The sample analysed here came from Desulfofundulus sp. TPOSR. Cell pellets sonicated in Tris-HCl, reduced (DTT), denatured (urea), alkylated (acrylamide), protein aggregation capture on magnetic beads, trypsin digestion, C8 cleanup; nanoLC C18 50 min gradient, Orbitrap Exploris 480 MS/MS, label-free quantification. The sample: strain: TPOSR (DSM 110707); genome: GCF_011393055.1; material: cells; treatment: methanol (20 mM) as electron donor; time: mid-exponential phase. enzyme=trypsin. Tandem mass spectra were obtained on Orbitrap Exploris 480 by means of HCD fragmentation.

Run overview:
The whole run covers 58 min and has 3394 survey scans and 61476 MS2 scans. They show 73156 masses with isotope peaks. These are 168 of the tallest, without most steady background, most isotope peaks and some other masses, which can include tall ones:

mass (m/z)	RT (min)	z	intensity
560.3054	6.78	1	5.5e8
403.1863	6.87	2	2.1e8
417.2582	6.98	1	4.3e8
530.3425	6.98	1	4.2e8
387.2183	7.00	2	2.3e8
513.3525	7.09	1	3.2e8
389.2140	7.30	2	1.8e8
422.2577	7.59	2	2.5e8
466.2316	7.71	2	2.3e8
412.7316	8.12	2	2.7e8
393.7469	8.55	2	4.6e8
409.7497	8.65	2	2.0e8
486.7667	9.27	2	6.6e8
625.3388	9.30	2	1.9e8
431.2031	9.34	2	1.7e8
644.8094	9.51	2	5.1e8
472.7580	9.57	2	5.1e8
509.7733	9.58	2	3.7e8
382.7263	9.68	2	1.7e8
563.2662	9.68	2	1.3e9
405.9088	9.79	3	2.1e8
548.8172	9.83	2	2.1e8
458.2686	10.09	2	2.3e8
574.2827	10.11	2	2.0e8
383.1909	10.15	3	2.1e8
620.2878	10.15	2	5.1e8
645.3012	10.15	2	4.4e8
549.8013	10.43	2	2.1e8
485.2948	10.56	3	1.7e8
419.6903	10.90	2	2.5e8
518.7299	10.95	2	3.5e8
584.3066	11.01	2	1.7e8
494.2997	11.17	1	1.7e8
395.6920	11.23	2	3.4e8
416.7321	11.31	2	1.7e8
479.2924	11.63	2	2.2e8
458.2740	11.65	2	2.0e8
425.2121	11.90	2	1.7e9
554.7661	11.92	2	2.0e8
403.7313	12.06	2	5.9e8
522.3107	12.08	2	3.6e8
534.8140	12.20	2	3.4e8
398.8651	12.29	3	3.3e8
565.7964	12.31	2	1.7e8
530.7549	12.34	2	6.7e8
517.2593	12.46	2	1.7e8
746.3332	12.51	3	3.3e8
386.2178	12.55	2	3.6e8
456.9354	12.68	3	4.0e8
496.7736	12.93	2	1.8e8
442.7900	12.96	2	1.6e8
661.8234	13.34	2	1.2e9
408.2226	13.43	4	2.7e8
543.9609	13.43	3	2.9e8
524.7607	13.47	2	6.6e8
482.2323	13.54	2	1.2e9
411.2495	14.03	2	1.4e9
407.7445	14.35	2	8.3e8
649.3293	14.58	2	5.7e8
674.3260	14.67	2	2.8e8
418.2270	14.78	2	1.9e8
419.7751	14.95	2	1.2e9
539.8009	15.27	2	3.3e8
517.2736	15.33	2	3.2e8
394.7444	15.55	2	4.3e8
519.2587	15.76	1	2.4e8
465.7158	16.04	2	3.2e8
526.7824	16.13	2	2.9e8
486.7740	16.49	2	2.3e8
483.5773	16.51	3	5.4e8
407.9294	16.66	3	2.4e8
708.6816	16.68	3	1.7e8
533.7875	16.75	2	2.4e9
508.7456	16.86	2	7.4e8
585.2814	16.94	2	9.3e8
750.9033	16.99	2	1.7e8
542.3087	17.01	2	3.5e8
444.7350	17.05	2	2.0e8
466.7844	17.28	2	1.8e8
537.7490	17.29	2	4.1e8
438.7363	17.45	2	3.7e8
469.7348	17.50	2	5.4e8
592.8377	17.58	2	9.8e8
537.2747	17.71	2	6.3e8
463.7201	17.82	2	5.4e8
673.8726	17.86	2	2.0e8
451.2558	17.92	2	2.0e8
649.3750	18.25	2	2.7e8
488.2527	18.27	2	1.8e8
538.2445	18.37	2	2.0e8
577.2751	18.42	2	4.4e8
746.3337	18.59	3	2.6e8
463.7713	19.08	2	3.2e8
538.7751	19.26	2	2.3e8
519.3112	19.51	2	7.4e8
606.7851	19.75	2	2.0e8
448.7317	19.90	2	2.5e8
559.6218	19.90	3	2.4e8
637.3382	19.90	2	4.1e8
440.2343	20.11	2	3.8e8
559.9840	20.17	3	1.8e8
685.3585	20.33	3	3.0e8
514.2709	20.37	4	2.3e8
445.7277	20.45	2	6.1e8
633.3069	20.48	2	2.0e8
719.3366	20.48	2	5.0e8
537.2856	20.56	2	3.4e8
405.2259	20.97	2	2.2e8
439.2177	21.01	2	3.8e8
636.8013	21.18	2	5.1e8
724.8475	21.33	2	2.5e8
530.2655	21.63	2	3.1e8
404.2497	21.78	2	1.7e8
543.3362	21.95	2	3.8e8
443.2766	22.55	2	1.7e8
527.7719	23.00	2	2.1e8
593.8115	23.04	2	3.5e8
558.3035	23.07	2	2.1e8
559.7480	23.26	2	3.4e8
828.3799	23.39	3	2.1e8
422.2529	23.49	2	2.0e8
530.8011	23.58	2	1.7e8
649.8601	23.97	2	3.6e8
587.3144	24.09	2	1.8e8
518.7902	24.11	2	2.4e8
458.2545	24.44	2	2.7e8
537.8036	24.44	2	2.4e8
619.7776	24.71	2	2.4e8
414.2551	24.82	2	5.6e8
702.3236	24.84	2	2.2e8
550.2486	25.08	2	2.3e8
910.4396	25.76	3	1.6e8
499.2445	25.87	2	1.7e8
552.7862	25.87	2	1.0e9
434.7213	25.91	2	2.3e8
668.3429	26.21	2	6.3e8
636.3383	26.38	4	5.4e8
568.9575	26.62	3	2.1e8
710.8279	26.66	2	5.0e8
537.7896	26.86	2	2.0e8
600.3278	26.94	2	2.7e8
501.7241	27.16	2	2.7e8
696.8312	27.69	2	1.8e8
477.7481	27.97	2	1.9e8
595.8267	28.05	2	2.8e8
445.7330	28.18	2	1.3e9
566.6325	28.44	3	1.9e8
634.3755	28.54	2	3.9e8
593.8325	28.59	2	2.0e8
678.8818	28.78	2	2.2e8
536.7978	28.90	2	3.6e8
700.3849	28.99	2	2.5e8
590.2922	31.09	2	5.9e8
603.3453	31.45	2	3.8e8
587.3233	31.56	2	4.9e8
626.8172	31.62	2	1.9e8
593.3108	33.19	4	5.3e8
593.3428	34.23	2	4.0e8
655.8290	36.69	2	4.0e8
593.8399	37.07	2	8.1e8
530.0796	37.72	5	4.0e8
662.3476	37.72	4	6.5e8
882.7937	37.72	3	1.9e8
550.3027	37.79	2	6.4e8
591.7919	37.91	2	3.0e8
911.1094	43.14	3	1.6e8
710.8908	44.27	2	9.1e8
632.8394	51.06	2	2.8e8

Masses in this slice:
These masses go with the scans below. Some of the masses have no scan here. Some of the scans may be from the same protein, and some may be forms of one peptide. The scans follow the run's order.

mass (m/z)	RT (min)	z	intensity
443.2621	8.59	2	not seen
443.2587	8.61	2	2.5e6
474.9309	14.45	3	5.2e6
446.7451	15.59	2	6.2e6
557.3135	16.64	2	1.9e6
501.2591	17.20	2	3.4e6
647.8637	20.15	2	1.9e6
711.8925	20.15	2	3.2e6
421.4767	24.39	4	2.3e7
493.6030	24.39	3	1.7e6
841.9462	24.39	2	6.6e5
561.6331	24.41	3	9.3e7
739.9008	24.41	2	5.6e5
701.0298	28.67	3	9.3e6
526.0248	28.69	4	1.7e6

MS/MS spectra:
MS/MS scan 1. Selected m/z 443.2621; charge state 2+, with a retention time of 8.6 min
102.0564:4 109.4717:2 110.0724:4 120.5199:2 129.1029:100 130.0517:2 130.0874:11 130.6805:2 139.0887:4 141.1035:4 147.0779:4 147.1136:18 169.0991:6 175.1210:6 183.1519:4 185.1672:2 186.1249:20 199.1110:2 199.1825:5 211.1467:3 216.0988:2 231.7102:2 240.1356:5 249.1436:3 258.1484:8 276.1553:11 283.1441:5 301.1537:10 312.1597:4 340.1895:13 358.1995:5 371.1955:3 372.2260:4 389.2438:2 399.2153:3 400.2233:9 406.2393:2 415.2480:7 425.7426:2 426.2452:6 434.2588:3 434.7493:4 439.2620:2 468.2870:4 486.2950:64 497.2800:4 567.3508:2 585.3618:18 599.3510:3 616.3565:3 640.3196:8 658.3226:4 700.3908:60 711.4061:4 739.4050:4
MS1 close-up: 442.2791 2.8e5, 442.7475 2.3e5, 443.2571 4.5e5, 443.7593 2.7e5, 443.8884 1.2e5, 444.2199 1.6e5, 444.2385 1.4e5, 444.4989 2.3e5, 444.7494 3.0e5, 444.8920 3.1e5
Putative peptide: GKDVPLEK (fairly confident, 90%)
Protein: Cobalamin-binding protein (GFC01_15175, A0A6N7IU40, Desulfofundulus thermobenzoicus)
Matched peaks:
- 102.06: imm. E
- 129.10: y(1)-18
- 130.09: y(1)-17
- 147.11: y(1)
- 169.10: b(2)-17
- 183.15: internal-PL-28
- 186.12: b(2)
- 211.15: internal-PL
- 240.14: b(5)-18^2
- 249.14: b(5)^2
- 258.15: y(2)-18
- 276.16: y(2)
- 283.14: b(3)-18
- 301.15: b(3)
- 312.16: internal-DVP
- 340.19: internal-PLE
- 372.23: a(4)
- 389.24: y(3)
- 400.22: b(4)
- 406.24: y(7)-17^2
- 434.26: p-18^2
- 434.75: p-17^2
- 439.26: internal-VPLE
- 468.29: y(4)-18
- 486.30: y(4)
- 497.28: b(5)
- 567.35: y(5)-18
- 585.36: y(5)
- 700.39: y(6)
- 711.41: a(7)
- 739.41: b(7)

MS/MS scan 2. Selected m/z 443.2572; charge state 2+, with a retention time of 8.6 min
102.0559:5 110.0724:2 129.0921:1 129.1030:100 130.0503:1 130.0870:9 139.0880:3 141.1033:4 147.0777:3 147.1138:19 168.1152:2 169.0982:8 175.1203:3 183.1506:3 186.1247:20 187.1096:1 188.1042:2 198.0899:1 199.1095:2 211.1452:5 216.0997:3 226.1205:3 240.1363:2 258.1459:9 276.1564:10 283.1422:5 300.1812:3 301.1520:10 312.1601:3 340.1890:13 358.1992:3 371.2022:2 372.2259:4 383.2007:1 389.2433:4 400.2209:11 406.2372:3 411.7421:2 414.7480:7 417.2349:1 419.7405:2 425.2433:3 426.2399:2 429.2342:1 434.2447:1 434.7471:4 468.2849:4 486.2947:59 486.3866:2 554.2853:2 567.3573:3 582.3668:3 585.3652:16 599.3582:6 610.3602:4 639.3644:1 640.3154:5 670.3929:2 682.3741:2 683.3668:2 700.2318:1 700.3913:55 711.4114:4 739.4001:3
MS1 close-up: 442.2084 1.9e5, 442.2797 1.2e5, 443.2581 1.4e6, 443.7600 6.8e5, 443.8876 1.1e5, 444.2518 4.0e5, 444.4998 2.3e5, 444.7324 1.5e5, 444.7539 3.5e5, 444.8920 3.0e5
Same precursor as scan 1 and at about the same time. Recurring here: that scan's b(4), b(7), y(1), y(2), y(3), y(4), y(5) and y(6).
Putative peptide: GKDVPLEK (confident, 99%)
Protein: Cobalamin-binding protein (GFC01_15175, A0A6N7IU40, Desulfofundulus thermobenzoicus)
Matched peaks:
- 102.06: imm. E
- 129.10: y(1)-18
- 130.09: y(1)-17
- 147.11: y(1)
- 168.12: b(2)-18
- 169.10: b(2)-17
- 183.15: internal-PL-28
- 186.12: b(2)
- 211.15: internal-PL
- 240.14: b(5)-18^2
- 258.15: y(2)-18
- 276.16: y(2)
- 283.14: b(3)-18
- 301.15: b(3)
- 340.19: internal-PLE
- 372.23: a(4)
- 389.24: y(3)
- 400.22: b(4)
- 406.24: y(7)-17^2
- 414.75: y(7)^2
- 425.24: internal-DVPL
- 434.75: p-17^2
- 468.28: y(4)-18
- 486.29: y(4)
- 567.36: y(5)-18
- 582.37: a(6)
- 585.37: y(5)
- 610.36: b(6)
- 682.37: y(6)-18
- 683.37: y(6)-17
- 700.39: y(6)
- 711.41: a(7)
- 739.40: b(7)

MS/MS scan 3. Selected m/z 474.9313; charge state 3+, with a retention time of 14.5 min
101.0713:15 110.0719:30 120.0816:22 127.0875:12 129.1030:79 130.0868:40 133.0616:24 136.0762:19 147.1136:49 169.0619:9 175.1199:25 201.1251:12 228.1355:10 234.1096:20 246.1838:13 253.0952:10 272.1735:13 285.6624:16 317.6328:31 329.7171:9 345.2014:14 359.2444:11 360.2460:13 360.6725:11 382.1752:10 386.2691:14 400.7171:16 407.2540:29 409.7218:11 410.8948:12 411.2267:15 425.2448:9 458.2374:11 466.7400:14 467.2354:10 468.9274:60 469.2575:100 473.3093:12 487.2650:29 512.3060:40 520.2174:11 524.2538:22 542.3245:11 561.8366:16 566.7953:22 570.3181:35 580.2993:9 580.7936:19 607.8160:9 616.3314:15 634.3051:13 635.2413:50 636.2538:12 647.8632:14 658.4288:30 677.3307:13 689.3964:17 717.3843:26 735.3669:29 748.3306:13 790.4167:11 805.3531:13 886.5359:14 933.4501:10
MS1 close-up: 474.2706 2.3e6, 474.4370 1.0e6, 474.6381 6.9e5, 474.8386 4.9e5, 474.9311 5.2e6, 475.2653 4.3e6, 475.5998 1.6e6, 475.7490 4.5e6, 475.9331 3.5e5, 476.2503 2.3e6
Putative peptide: QGDVHDIGKNLVK (confident, 99%)
Protein: Cobalamin-binding protein (GFC01_15175, A0A6N7IU40, Desulfofundulus thermobenzoicus)
Matched peaks:
- 101.07: a(1)
- 110.07: imm. H
- 129.10: y(1)-18
- 130.09: y(1)-17
- 147.11: y(1)
- 169.06: b(2)-17
- 228.14: internal-NL
- 246.18: y(2)
- 253.10: internal-HD
- 317.63: b(6)-18^2
- 329.72: y(6)^2
- 382.18: b(4)-18
- 466.74: b(9)-18^2
- 467.24: b(9)-17^2
- 468.93: p-18^3
- 469.26: p-17^3
- 473.31: y(4)
- 512.31: y(9)^2
- 520.22: b(5)-17
- 524.25: b(10)-17^2
- 561.84: y(10)^2
- 580.30: b(11)-18^2
- 580.79: b(11)-17^2
- 635.24: b(6)-17
- 647.86: y(12)^2
- 658.43: y(6)
- 748.33: b(7)-17
- 805.35: b(8)-17
- 886.54: y(8)
- 933.45: b(9)-17

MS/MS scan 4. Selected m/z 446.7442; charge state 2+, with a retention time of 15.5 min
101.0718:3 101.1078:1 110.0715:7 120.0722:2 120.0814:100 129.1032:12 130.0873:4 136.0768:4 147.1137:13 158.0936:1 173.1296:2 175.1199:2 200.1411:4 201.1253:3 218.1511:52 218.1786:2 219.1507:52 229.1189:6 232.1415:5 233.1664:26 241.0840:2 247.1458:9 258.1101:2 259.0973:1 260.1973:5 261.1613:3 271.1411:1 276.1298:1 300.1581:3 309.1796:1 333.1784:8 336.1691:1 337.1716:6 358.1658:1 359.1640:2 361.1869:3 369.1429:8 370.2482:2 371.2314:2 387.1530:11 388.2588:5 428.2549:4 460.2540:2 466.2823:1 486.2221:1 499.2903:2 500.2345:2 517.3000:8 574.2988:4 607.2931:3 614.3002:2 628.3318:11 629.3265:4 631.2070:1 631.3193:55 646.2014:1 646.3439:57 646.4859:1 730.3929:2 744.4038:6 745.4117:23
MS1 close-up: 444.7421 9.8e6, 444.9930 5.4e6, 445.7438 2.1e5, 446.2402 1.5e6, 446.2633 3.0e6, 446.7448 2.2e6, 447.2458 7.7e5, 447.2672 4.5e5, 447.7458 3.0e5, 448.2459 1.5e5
Putative peptide: FVEEQLK (confident, 99%)
Protein: Cobalamin-binding protein (GFC01_15175, A0A6N7IU40, Desulfofundulus thermobenzoicus)
Matched peaks:
- 101.07: imm. Q
- 101.11: imm. K
- 120.08: imm. F
- 129.10: y(1)-18
- 130.09: y(1)-17
- 147.11: y(1)
- 201.13: internal-VE-28
- 219.15: a(2)
- 229.12: internal-VE
- 247.15: b(2)
- 258.11: internal-EQ
- 260.20: y(2)
- 358.17: internal-VEE
- 369.14: internal-EEQ-18
- 370.25: y(3)-18
- 371.23: y(3)-17
- 387.15: internal-EEQ
- 388.26: y(3)
- 486.22: internal-VEEQ
- 499.29: y(4)-18
- 500.23: internal-EEQL
- 517.30: y(4)
- 628.33: y(5)-18
- 646.34: y(5)
- 745.41: y(6)

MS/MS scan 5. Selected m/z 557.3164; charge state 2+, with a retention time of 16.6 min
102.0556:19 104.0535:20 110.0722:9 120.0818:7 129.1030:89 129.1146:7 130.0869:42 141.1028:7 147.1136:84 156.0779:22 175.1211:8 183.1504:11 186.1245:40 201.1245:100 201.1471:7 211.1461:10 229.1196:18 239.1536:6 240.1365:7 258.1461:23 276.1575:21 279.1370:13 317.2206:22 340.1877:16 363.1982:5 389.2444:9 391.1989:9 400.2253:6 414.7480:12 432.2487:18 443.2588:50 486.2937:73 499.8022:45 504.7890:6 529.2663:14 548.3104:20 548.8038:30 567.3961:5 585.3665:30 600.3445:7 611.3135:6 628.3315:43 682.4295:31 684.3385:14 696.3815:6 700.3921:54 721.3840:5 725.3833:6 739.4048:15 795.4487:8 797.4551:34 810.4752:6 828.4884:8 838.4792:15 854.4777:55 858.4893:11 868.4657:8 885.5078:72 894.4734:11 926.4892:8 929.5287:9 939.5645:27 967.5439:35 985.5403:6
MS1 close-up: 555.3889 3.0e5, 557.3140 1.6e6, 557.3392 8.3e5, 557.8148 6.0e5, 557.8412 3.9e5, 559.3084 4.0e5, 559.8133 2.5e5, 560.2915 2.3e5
Compared with scan 1, the neutral mass is about 228.11 Da heavier. Recurring here: scan 1's y(1), y(2), y(3), y(4), y(5) and y(6). Shifted by that mass, divided by the ion's charge: that scan's b(3) to 529.27 (b(5) here), b(4) to 628.33 (b(6) here), b(5) to 725.38 (b(7) here), b(5)^2 to 363.20 (b(7)^2 here).
Putative peptide: DLGKDVPLEK (confident, 99%)
Protein: Cobalamin-binding protein (GFC01_15175, A0A6N7IU40, Desulfofundulus thermobenzoicus)
Matched peaks:
- 102.06: imm. E
- 129.10: y(1)-18
- 130.09: y(1)-17
- 147.11: y(1)
- 183.15: internal-PL-28
- 186.12: internal-GK
- 201.12: a(2)
- 211.15: internal-PL
- 229.12: b(2)
- 258.15: a(3)
- 276.16: y(2)
- 340.19: internal-PLE
- 363.20: b(7)^2
- 389.24: y(3)
- 414.75: y(7)^2
- 443.26: y(8)^2
- 486.29: y(4)
- 499.80: y(9)^2
- 529.27: b(5)
- 548.31: p-18^2
- 548.80: p-17^2
- 585.37: y(5)
- 611.31: b(6)-17
- 628.33: b(6)
- 700.39: y(6)
- 725.38: b(7)
- 810.48: y(7)-18
- 828.49: y(7)
- 838.48: b(8)
- 885.51: y(8)

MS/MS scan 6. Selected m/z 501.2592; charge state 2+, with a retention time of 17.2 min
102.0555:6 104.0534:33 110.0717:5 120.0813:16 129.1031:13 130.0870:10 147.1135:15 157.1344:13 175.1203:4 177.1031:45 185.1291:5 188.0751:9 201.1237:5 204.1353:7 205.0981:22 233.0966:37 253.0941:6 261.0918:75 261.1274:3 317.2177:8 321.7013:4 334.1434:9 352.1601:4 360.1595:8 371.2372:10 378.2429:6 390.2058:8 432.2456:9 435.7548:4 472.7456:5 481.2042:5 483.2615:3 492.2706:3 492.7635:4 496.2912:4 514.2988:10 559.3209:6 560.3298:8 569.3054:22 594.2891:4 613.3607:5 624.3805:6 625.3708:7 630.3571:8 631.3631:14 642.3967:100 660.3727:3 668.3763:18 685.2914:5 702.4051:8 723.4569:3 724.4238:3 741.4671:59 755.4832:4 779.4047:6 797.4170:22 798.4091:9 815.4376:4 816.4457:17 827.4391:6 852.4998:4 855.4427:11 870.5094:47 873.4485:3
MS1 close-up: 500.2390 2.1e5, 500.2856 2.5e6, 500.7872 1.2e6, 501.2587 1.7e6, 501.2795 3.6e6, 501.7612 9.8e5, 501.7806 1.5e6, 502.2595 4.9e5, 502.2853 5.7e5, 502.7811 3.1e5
Putative peptide: GFEVHDLGK (confident, 99%)
Protein: Cobalamin-binding protein (GFC01_15175, A0A6N7IU40, Desulfofundulus thermobenzoicus)
Matched peaks:
- 102.06: imm. E
- 110.07: imm. H
- 120.08: imm. F
- 129.10: y(1)-18
- 130.09: y(1)-17
- 147.11: y(1)
- 177.10: a(2)
- 204.14: y(2)
- 205.10: b(2)
- 317.22: y(3)
- 334.14: b(3)
- 352.16: internal-VHD
- 390.21: y(7)-18^2
- 432.25: y(4)
- 472.75: y(8)^2
- 481.20: internal-EVHD
- 569.31: y(5)
- 668.38: y(6)
- 685.29: b(6)
- 779.40: y(7)-18
- 797.42: y(7)

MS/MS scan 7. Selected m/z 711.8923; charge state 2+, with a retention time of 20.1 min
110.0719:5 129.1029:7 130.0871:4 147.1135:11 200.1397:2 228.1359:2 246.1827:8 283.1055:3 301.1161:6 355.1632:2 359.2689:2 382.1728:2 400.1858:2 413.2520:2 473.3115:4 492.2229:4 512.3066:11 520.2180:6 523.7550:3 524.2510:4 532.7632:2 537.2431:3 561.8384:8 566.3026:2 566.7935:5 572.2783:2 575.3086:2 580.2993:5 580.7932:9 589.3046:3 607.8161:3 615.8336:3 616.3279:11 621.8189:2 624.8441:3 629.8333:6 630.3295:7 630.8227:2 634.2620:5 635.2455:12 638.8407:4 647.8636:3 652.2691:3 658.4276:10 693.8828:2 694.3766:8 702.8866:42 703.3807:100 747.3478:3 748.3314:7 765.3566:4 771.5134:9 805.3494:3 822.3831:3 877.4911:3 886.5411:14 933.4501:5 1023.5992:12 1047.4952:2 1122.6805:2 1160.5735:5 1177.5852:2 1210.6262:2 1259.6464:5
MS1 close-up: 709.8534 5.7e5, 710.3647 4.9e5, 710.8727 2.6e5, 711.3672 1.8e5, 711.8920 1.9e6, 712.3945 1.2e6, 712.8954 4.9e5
The same neutral mass as scan 3, at another charge, but 6 min later. The peaks in common include scan 3's y(1), y(2), y(4), y(6), y(8), y(9)^2, y(10)^2 and y(12)^2.
Putative peptide: QGDVHDIGKNLVK (confident, 99%)
Protein: Cobalamin-binding protein (GFC01_15175, A0A6N7IU40, Desulfofundulus thermobenzoicus)
Matched peaks:
- 110.07: imm. H
- 129.10: y(1)-18
- 130.09: y(1)-17
- 147.11: y(1)
- 200.14: internal-NL-28
- 228.14: internal-NL
- 246.18: y(2)
- 283.11: b(3)-18
- 301.12: b(3)
- 359.27: y(3)
- 382.17: b(4)-18
- 400.19: b(4)
- 413.25: internal-IGKN
- 473.31: y(4)
- 512.31: y(9)^2
- 520.22: b(5)-17
- 523.76: b(10)-18^2
- 524.25: b(10)-17^2
- 532.76: b(10)^2
- 537.24: b(5)
- 561.84: y(10)^2
- 580.30: b(11)-18^2
- 580.79: b(11)-17^2
- 589.30: b(11)^2
- 629.83: b(12)-18^2
- 630.33: b(12)-17^2
- 634.26: b(6)-18
- 635.25: b(6)-17
- 638.84: b(12)^2
- 647.86: y(12)^2
- 652.27: b(6)
- 658.43: y(6)
- 702.89: p-18^2
- 703.38: p-17^2
- 747.35: b(7)-18
- 748.33: b(7)-17
- 765.36: b(7)
- 771.51: y(7)
- 805.35: b(8)-17
- 822.38: b(8)
- 886.54: y(8)
- 933.45: b(9)-17
- 1023.60: y(9)
- 1047.50: b(10)-17
- 1122.68: y(10)
- 1160.57: b(11)-17
- 1259.65: b(12)-17

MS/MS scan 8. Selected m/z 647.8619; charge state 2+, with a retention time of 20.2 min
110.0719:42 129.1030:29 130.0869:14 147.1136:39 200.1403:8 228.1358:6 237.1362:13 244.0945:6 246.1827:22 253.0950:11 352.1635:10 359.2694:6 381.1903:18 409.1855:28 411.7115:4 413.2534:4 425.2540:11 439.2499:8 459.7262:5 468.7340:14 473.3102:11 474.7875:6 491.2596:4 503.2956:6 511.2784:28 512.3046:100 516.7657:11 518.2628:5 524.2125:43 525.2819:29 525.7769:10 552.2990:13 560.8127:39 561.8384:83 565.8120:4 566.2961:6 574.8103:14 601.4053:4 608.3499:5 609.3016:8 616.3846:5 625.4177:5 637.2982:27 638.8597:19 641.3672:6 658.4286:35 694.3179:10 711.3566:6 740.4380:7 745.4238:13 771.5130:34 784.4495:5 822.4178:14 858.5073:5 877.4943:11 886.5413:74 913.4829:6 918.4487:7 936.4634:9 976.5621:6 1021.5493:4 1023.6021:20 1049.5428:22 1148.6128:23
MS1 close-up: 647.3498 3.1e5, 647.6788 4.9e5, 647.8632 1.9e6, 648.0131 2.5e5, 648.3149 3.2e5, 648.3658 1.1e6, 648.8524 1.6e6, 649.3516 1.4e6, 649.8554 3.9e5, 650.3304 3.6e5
Compared with scan 7, the neutral mass is about 128.06 Da lighter. The two peak together, so the shorter may have broken off the longer in the ion source. Shared peaks include scan 7's y(3), y(4), y(6), y(7), y(8), y(9), y(9)^2 and y(10)^2. Moved by the same mass, divided by the ion's charge: that scan's b(5) to 409.19 (b(4) here), b(6) to 524.21 (b(5) here), b(7) to 637.30 (b(6) here), b(8) to 694.32 (b(7) here), b(10)^2 to 468.73 (b(9)^2 here).
Putative peptide: GDVHDIGKNLVK (confident, 99%)
Protein: Cobalamin-binding protein (GFC01_15175, A0A6N7IU40, Desulfofundulus thermobenzoicus)
Matched peaks:
- 110.07: imm. H
- 129.10: y(1)-18
- 130.09: y(1)-17
- 147.11: y(1)
- 200.14: internal-NL-28
- 228.14: internal-NL
- 237.14: internal-VH
- 246.18: y(2)
- 253.10: internal-HD
- 352.16: internal-DVH
- 359.27: y(3)
- 381.19: a(4)
- 409.19: b(4)
- 411.71: b(8)^2
- 413.25: internal-IGKN
- 459.73: b(9)-18^2
- 468.73: b(9)^2
- 473.31: y(4)
- 503.30: y(9)-18^2
- 512.30: y(9)^2
- 516.77: b(10)-17^2
- 524.21: b(5)
- 561.84: y(10)^2
- 566.30: b(11)-17^2
- 574.81: b(11)^2
- 601.41: y(5)
- 609.30: a(6)
- 637.30: b(6)
- 638.86: p-18^2
- 658.43: y(6)
- 694.32: b(7)
- 771.51: y(7)
- 822.42: b(8)
- 886.54: y(8)
- 918.45: b(9)-18
- 936.46: b(9)
- 1021.55: a(10)
- 1023.60: y(9)
- 1049.54: b(10)
- 1148.61: b(11)

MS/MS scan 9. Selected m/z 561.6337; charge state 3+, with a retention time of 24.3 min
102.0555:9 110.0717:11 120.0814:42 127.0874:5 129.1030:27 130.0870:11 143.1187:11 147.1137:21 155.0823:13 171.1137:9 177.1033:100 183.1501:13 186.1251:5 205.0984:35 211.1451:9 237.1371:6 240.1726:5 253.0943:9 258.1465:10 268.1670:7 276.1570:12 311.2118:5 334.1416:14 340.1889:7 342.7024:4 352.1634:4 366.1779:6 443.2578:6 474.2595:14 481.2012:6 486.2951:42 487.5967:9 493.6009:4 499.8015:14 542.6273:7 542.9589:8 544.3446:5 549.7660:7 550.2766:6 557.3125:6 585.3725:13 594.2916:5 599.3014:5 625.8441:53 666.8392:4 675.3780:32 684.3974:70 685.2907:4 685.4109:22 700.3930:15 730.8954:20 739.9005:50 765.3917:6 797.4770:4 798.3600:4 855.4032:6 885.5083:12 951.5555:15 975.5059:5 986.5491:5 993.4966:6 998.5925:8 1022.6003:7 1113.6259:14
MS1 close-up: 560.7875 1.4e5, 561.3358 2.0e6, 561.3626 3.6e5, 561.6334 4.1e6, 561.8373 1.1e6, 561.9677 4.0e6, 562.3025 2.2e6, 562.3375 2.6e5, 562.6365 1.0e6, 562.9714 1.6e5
Relative to scan 5, the neutral mass is about 569.26 Da heavier. Recurring here: that scan's y(1), y(2), y(4), y(6), y(8), y(8)^2 and y(9)^2.
Putative peptide: GFEVHDLGKDVPLEK (confident, 99%)
Protein: Cobalamin-binding protein (GFC01_15175, A0A6N7IU40, Desulfofundulus thermobenzoicus)
Matched peaks:
- 102.06: imm. E
- 110.07: imm. H
- 120.08: imm. F
- 129.10: y(1)-18
- 130.09: y(1)-17
- 143.12: internal-LG-28
- 147.11: y(1)
- 171.11: internal-LG
- 177.10: a(2)
- 183.15: internal-PL-28
- 186.13: internal-GK
- 205.10: b(2)
- 211.15: internal-PL
- 237.14: internal-VH
- 253.09: internal-HD
- 258.15: y(2)-18
- 276.16: y(2)
- 334.14: b(3)
- 340.19: internal-PLE
- 352.16: internal-VHD
- 366.18: internal-EVH
- 443.26: y(8)^2
- 486.30: y(4)
- 493.60: y(13)^3
- 499.80: y(9)^2
- 542.63: y(14)^3
- 542.96: y(14)^3 M+1
- 549.77: b(10)^2
- 557.31: y(10)^2
- 599.30: b(11)^2
- 625.84: y(11)^2
- 675.38: y(12)^2
- 700.39: y(6)
- 730.90: y(13)-18^2
- 739.90: y(13)^2
- 855.40: b(8)
- 885.51: y(8)
- 998.59: y(9)
- 1113.63: y(10)

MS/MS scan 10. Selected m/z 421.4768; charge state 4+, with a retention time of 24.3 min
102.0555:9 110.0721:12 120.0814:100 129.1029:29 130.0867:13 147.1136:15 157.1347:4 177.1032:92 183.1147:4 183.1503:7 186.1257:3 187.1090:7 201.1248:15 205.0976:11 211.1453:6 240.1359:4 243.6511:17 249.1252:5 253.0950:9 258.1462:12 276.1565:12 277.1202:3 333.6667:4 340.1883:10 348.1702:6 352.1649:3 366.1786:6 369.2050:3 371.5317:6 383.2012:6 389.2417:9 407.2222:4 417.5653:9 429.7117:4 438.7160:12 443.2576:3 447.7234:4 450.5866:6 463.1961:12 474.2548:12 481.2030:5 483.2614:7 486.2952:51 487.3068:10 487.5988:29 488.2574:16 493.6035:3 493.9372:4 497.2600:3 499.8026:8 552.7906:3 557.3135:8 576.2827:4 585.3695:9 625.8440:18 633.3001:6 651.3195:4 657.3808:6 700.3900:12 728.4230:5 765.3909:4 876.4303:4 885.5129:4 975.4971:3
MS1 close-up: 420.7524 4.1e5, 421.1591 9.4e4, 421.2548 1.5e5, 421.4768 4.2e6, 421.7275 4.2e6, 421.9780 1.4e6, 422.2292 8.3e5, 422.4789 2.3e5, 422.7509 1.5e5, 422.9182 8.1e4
Same neutral mass as scan 9, at another charge and at about the same time. Recurring here: that scan's y(4), y(6), y(8), y(8)^2, y(9)^2, y(10)^2, y(11)^2 and y(13)^3.
Putative peptide: GFEVHDLGKDVPLEK (confident, 99%)
Protein: Cobalamin-binding protein (GFC01_15175, A0A6N7IU40, Desulfofundulus thermobenzoicus)
Matched peaks:
- 102.06: imm. E
- 110.07: imm. H
- 120.08: imm. F
- 129.10: y(1)-18
- 130.09: y(1)-17
- 147.11: y(1)
- 177.10: a(2)
- 183.15: internal-PL-28
- 186.13: internal-GK
- 205.10: b(2)
- 211.15: internal-PL
- 243.65: y(4)^2
- 249.13: internal-FE-28
- 253.10: internal-HD
- 258.15: y(2)-18
- 276.16: y(2)
- 277.12: internal-FE
- 340.19: internal-PLE
- 348.17: internal-EVH-18
- 352.16: internal-VHD
- 366.18: internal-EVH
- 389.24: y(3)
- 407.22: y(14)^4
- 417.57: y(11)^3
- 443.26: y(8)^2
- 450.59: y(12)^3
- 481.20: internal-EVHD
- 486.30: y(4)
- 493.60: y(13)^3
- 493.94: y(13)^3 M+1
- 499.80: y(9)^2
- 557.31: y(10)^2
- 585.37: y(5)
- 625.84: y(11)^2
- 700.39: y(6)
- 885.51: y(8)

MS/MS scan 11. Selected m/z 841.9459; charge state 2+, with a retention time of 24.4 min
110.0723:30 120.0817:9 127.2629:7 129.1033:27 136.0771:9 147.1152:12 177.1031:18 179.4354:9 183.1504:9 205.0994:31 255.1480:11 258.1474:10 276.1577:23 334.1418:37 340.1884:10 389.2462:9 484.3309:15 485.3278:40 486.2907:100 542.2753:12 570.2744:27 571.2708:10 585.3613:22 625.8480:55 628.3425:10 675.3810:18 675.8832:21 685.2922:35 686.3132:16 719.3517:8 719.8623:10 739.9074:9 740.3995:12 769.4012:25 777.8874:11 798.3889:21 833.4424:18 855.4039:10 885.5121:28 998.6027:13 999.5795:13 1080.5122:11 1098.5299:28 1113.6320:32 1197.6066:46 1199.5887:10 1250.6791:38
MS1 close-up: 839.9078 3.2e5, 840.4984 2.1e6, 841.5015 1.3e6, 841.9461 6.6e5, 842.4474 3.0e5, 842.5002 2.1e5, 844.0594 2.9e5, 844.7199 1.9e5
The same neutral mass as scan 10, in a different charge state and at about the same time. Recurring here: scan 10's b(2), y(1), y(2), y(3), y(4), y(5), y(8) and y(11)^2.
Putative peptide: GFEVHDLGKDVPLEK (confident, 99%)
Protein: Cobalamin-binding protein (GFC01_15175, A0A6N7IU40, Desulfofundulus thermobenzoicus)
Matched peaks:
- 110.07: imm. H
- 120.08: imm. F
- 129.10: y(1)-18
- 147.12: y(1)
- 177.10: a(2)
- 205.10: b(2)
- 258.15: y(2)-18
- 276.16: y(2)
- 334.14: b(3)
- 340.19: internal-PLE
- 389.25: y(3)
- 486.29: y(4)
- 542.28: a(5)
- 570.27: b(5)
- 585.36: y(5)
- 625.85: y(11)^2
- 675.38: y(12)^2
- 675.88: y(12)^2 M+1
- 685.29: b(6)
- 739.91: y(13)^2
- 798.39: b(7)
- 833.44: p-17^2
- 855.40: b(8)
- 885.51: y(8)
- 998.60: y(9)
- 1080.51: b(10)-18
- 1098.53: b(10)
- 1113.63: y(10)
- 1197.61: b(11)
- 1250.68: y(11)

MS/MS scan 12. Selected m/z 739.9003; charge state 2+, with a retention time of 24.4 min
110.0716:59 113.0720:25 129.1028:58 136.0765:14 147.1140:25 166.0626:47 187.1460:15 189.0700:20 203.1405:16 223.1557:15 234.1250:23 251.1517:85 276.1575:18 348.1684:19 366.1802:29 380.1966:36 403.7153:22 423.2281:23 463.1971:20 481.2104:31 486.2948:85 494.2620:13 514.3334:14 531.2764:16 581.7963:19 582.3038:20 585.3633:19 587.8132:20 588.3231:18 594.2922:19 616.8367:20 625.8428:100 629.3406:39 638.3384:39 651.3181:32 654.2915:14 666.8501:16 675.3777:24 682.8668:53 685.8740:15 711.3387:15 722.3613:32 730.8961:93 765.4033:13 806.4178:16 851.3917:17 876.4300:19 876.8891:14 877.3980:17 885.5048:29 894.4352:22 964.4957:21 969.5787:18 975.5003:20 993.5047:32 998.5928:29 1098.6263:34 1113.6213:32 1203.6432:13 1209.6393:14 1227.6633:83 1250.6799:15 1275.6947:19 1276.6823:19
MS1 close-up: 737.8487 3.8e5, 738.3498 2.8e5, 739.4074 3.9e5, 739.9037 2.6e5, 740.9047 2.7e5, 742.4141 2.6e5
Relative to scan 11, the neutral mass is about 204.09 Da lighter. The two peak together, so the shorter may have broken off the longer in the ion source. The peaks in common include that scan's y(4), y(5), y(8), y(9), y(10), y(11), y(11)^2 and y(12)^2. Moved by the same mass: scan 11's b(5) to 366.18 (b(3) here), b(6) to 481.21 (b(4) here), b(7) to 594.29 (b(5) here), b(8) to 651.32 (b(6) here), b(10) to 894.44 (b(8) here).
Putative peptide: EVHDLGKDVPLEK (confident, 99%)
Protein: Cobalamin-binding protein (GFC01_15175, A0A6N7IU40, Desulfofundulus thermobenzoicus)
Matched peaks:
- 110.07: imm. H
- 129.10: y(1)-18
- 147.11: y(1)
- 276.16: y(2)
- 348.17: b(3)-18
- 366.18: b(3)
- 463.20: b(4)-18
- 481.21: b(4)
- 486.29: y(4)
- 585.36: y(5)
- 594.29: b(5)
- 616.84: y(11)-18^2
- 625.84: y(11)^2
- 651.32: b(6)
- 666.85: b(12)^2
- 675.38: y(12)^2
- 730.90: p-18^2
- 876.43: b(8)-18
- 885.50: y(8)
- 894.44: b(8)
- 975.50: b(9)-18
- 993.50: b(9)
- 998.59: y(9)
- 1113.62: y(10)
- 1203.64: b(11)
- 1250.68: y(11)

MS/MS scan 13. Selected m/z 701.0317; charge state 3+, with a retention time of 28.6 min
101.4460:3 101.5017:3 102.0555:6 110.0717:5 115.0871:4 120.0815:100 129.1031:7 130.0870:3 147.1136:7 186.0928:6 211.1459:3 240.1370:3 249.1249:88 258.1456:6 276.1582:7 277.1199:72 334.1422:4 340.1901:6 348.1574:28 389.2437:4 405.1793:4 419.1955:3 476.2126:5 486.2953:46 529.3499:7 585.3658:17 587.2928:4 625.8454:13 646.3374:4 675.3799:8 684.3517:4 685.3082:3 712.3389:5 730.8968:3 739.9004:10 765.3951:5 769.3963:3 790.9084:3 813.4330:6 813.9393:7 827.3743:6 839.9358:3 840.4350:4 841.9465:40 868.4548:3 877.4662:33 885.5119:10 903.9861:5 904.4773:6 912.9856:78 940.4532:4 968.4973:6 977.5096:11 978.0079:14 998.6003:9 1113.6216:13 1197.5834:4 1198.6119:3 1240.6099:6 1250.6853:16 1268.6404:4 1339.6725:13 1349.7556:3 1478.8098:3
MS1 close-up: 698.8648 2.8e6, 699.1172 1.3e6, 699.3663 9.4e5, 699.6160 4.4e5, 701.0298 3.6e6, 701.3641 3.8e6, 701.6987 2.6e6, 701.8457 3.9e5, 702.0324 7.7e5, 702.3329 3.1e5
Against scan 9, this peptide measures about 418.19 Da heavier. Recurring here: scan 9's y(2), y(4), y(8), y(9), y(10), y(11)^2, y(12)^2 and y(13)^2.
Putative peptide: FEAAGFEVHDLGKDVPLEK (confident, 99%)
Protein: Cobalamin-binding protein (GFC01_15175, A0A6N7IU40, Desulfofundulus thermobenzoicus)
Matched peaks:
- 102.06: imm. E
- 110.07: imm. H
- 120.08: imm. F
- 129.10: y(1)-18
- 130.09: y(1)-17
- 147.11: y(1)
- 211.15: internal-PL
- 249.12: a(2)
- 258.15: y(2)-18
- 276.16: y(2)
- 277.12: b(2)
- 334.14: internal-GFE
- 340.19: internal-PLE
- 348.16: b(3)
- 389.24: y(3)
- 405.18: internal-AGFE
- 419.20: b(4)
- 476.21: b(5)
- 486.30: y(4)
- 585.37: y(5)
- 625.85: y(11)^2
- 675.38: y(12)^2
- 730.90: y(13)-18^2
- 739.90: y(13)^2
- 813.43: y(14)^2
- 813.94: y(14)^2 M+1
- 841.95: y(15)^2
- 868.45: y(16)-18^2
- 877.47: y(16)^2
- 885.51: y(8)
- 903.99: y(17)-18^2
- 904.48: y(17)-17^2
- 912.99: y(17)^2
- 968.50: y(18)-18^2
- 977.51: y(18)^2
- 978.01: y(18)^2 M+1
- 998.60: y(9)
- 1113.62: y(10)
- 1250.69: y(11)
- 1349.76: y(12)
- 1478.81: y(13)

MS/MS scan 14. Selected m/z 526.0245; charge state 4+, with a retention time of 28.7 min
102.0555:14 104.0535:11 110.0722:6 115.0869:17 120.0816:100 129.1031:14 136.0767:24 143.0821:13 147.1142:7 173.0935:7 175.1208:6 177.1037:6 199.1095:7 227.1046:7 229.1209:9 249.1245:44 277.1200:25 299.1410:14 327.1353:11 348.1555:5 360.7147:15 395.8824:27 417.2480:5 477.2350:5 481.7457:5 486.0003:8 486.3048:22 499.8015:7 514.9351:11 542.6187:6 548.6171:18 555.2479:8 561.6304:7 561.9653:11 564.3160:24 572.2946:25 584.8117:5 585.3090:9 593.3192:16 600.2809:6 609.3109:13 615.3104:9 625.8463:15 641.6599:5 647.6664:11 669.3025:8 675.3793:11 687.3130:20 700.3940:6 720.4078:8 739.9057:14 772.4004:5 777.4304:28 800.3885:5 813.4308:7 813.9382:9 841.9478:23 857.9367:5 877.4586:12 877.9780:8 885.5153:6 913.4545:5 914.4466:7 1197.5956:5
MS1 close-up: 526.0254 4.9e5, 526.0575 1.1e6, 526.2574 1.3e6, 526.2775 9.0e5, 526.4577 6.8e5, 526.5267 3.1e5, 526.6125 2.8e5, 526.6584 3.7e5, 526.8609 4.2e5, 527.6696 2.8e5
Same neutral mass as scan 13, at another charge and at about the same time. Shared peaks include that scan's y(4), y(8), y(11)^2, y(12)^2, y(13)^2, y(14)^2, y(15)^2 and y(16)^2.
Putative peptide: FEAAGFEVHDLGKDVPLEK (confident, 99%)
Protein: Cobalamin-binding protein (GFC01_15175, A0A6N7IU40, Desulfofundulus thermobenzoicus)
Matched peaks:
- 102.06: imm. E
- 110.07: imm. H
- 120.08: imm. F
- 129.10: y(1)-18
- 147.11: y(1)
- 249.12: a(2)
- 277.12: b(2)
- 348.16: b(3)
- 486.30: y(4)
- 499.80: y(9)^2
- 542.62: y(14)^3
- 561.63: y(15)^3
- 561.97: y(15)^3 M+1
- 585.31: y(16)^3
- 609.31: b(17)^3
- 625.85: y(11)^2
- 675.38: y(12)^2
- 700.39: y(6)
- 739.91: y(13)^2
- 813.43: y(14)^2
- 813.94: y(14)^2 M+1
- 841.95: y(15)^2
- 877.46: y(16)^2
- 885.52: y(8)
- 913.45: b(17)^2

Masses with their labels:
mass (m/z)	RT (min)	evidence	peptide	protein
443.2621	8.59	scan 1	GKDVPLEK	Cobalamin-binding protein (A0A6N7IU40)
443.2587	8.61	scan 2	GKDVPLEK	Cobalamin-binding protein (A0A6N7IU40)
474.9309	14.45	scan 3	QGDVHDIGKNLVK	Cobalamin-binding protein (A0A6N7IU40)
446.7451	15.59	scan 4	FVEEQLK	Cobalamin-binding protein (A0A6N7IU40)
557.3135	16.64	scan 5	DLGKDVPLEK	Cobalamin-binding protein (A0A6N7IU40)
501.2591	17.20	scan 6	GFEVHDLGK	Cobalamin-binding protein (A0A6N7IU40)
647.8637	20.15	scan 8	GDVHDIGKNLVK	Cobalamin-binding protein (A0A6N7IU40)
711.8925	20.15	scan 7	QGDVHDIGKNLVK	Cobalamin-binding protein (A0A6N7IU40)
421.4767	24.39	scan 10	GFEVHDLGKDVPLEK	Cobalamin-binding protein (A0A6N7IU40)
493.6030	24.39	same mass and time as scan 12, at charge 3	EVHDLGKDVPLEK	Cobalamin-binding protein (A0A6N7IU40)
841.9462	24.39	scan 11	GFEVHDLGKDVPLEK	Cobalamin-binding protein (A0A6N7IU40)
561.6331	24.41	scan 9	GFEVHDLGKDVPLEK	Cobalamin-binding protein (A0A6N7IU40)
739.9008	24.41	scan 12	EVHDLGKDVPLEK	Cobalamin-binding protein (A0A6N7IU40)
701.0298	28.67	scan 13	FEAAGFEVHDLGKDVPLEK	Cobalamin-binding protein (A0A6N7IU40)
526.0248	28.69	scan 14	FEAAGFEVHDLGKDVPLEK	Cobalamin-binding protein (A0A6N7IU40)

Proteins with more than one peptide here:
- Scans 1, 2, 3, 4, 5, 6, 7, 8, 9, 10, 11, 12, 13 and 14: 9 peptides of Cobalamin-binding protein (GFC01_15175, A0A6N7IU40, Desulfofundulus thermobenzoicus). These scans cover residues 105-117 and 120-145 of its 221 residues.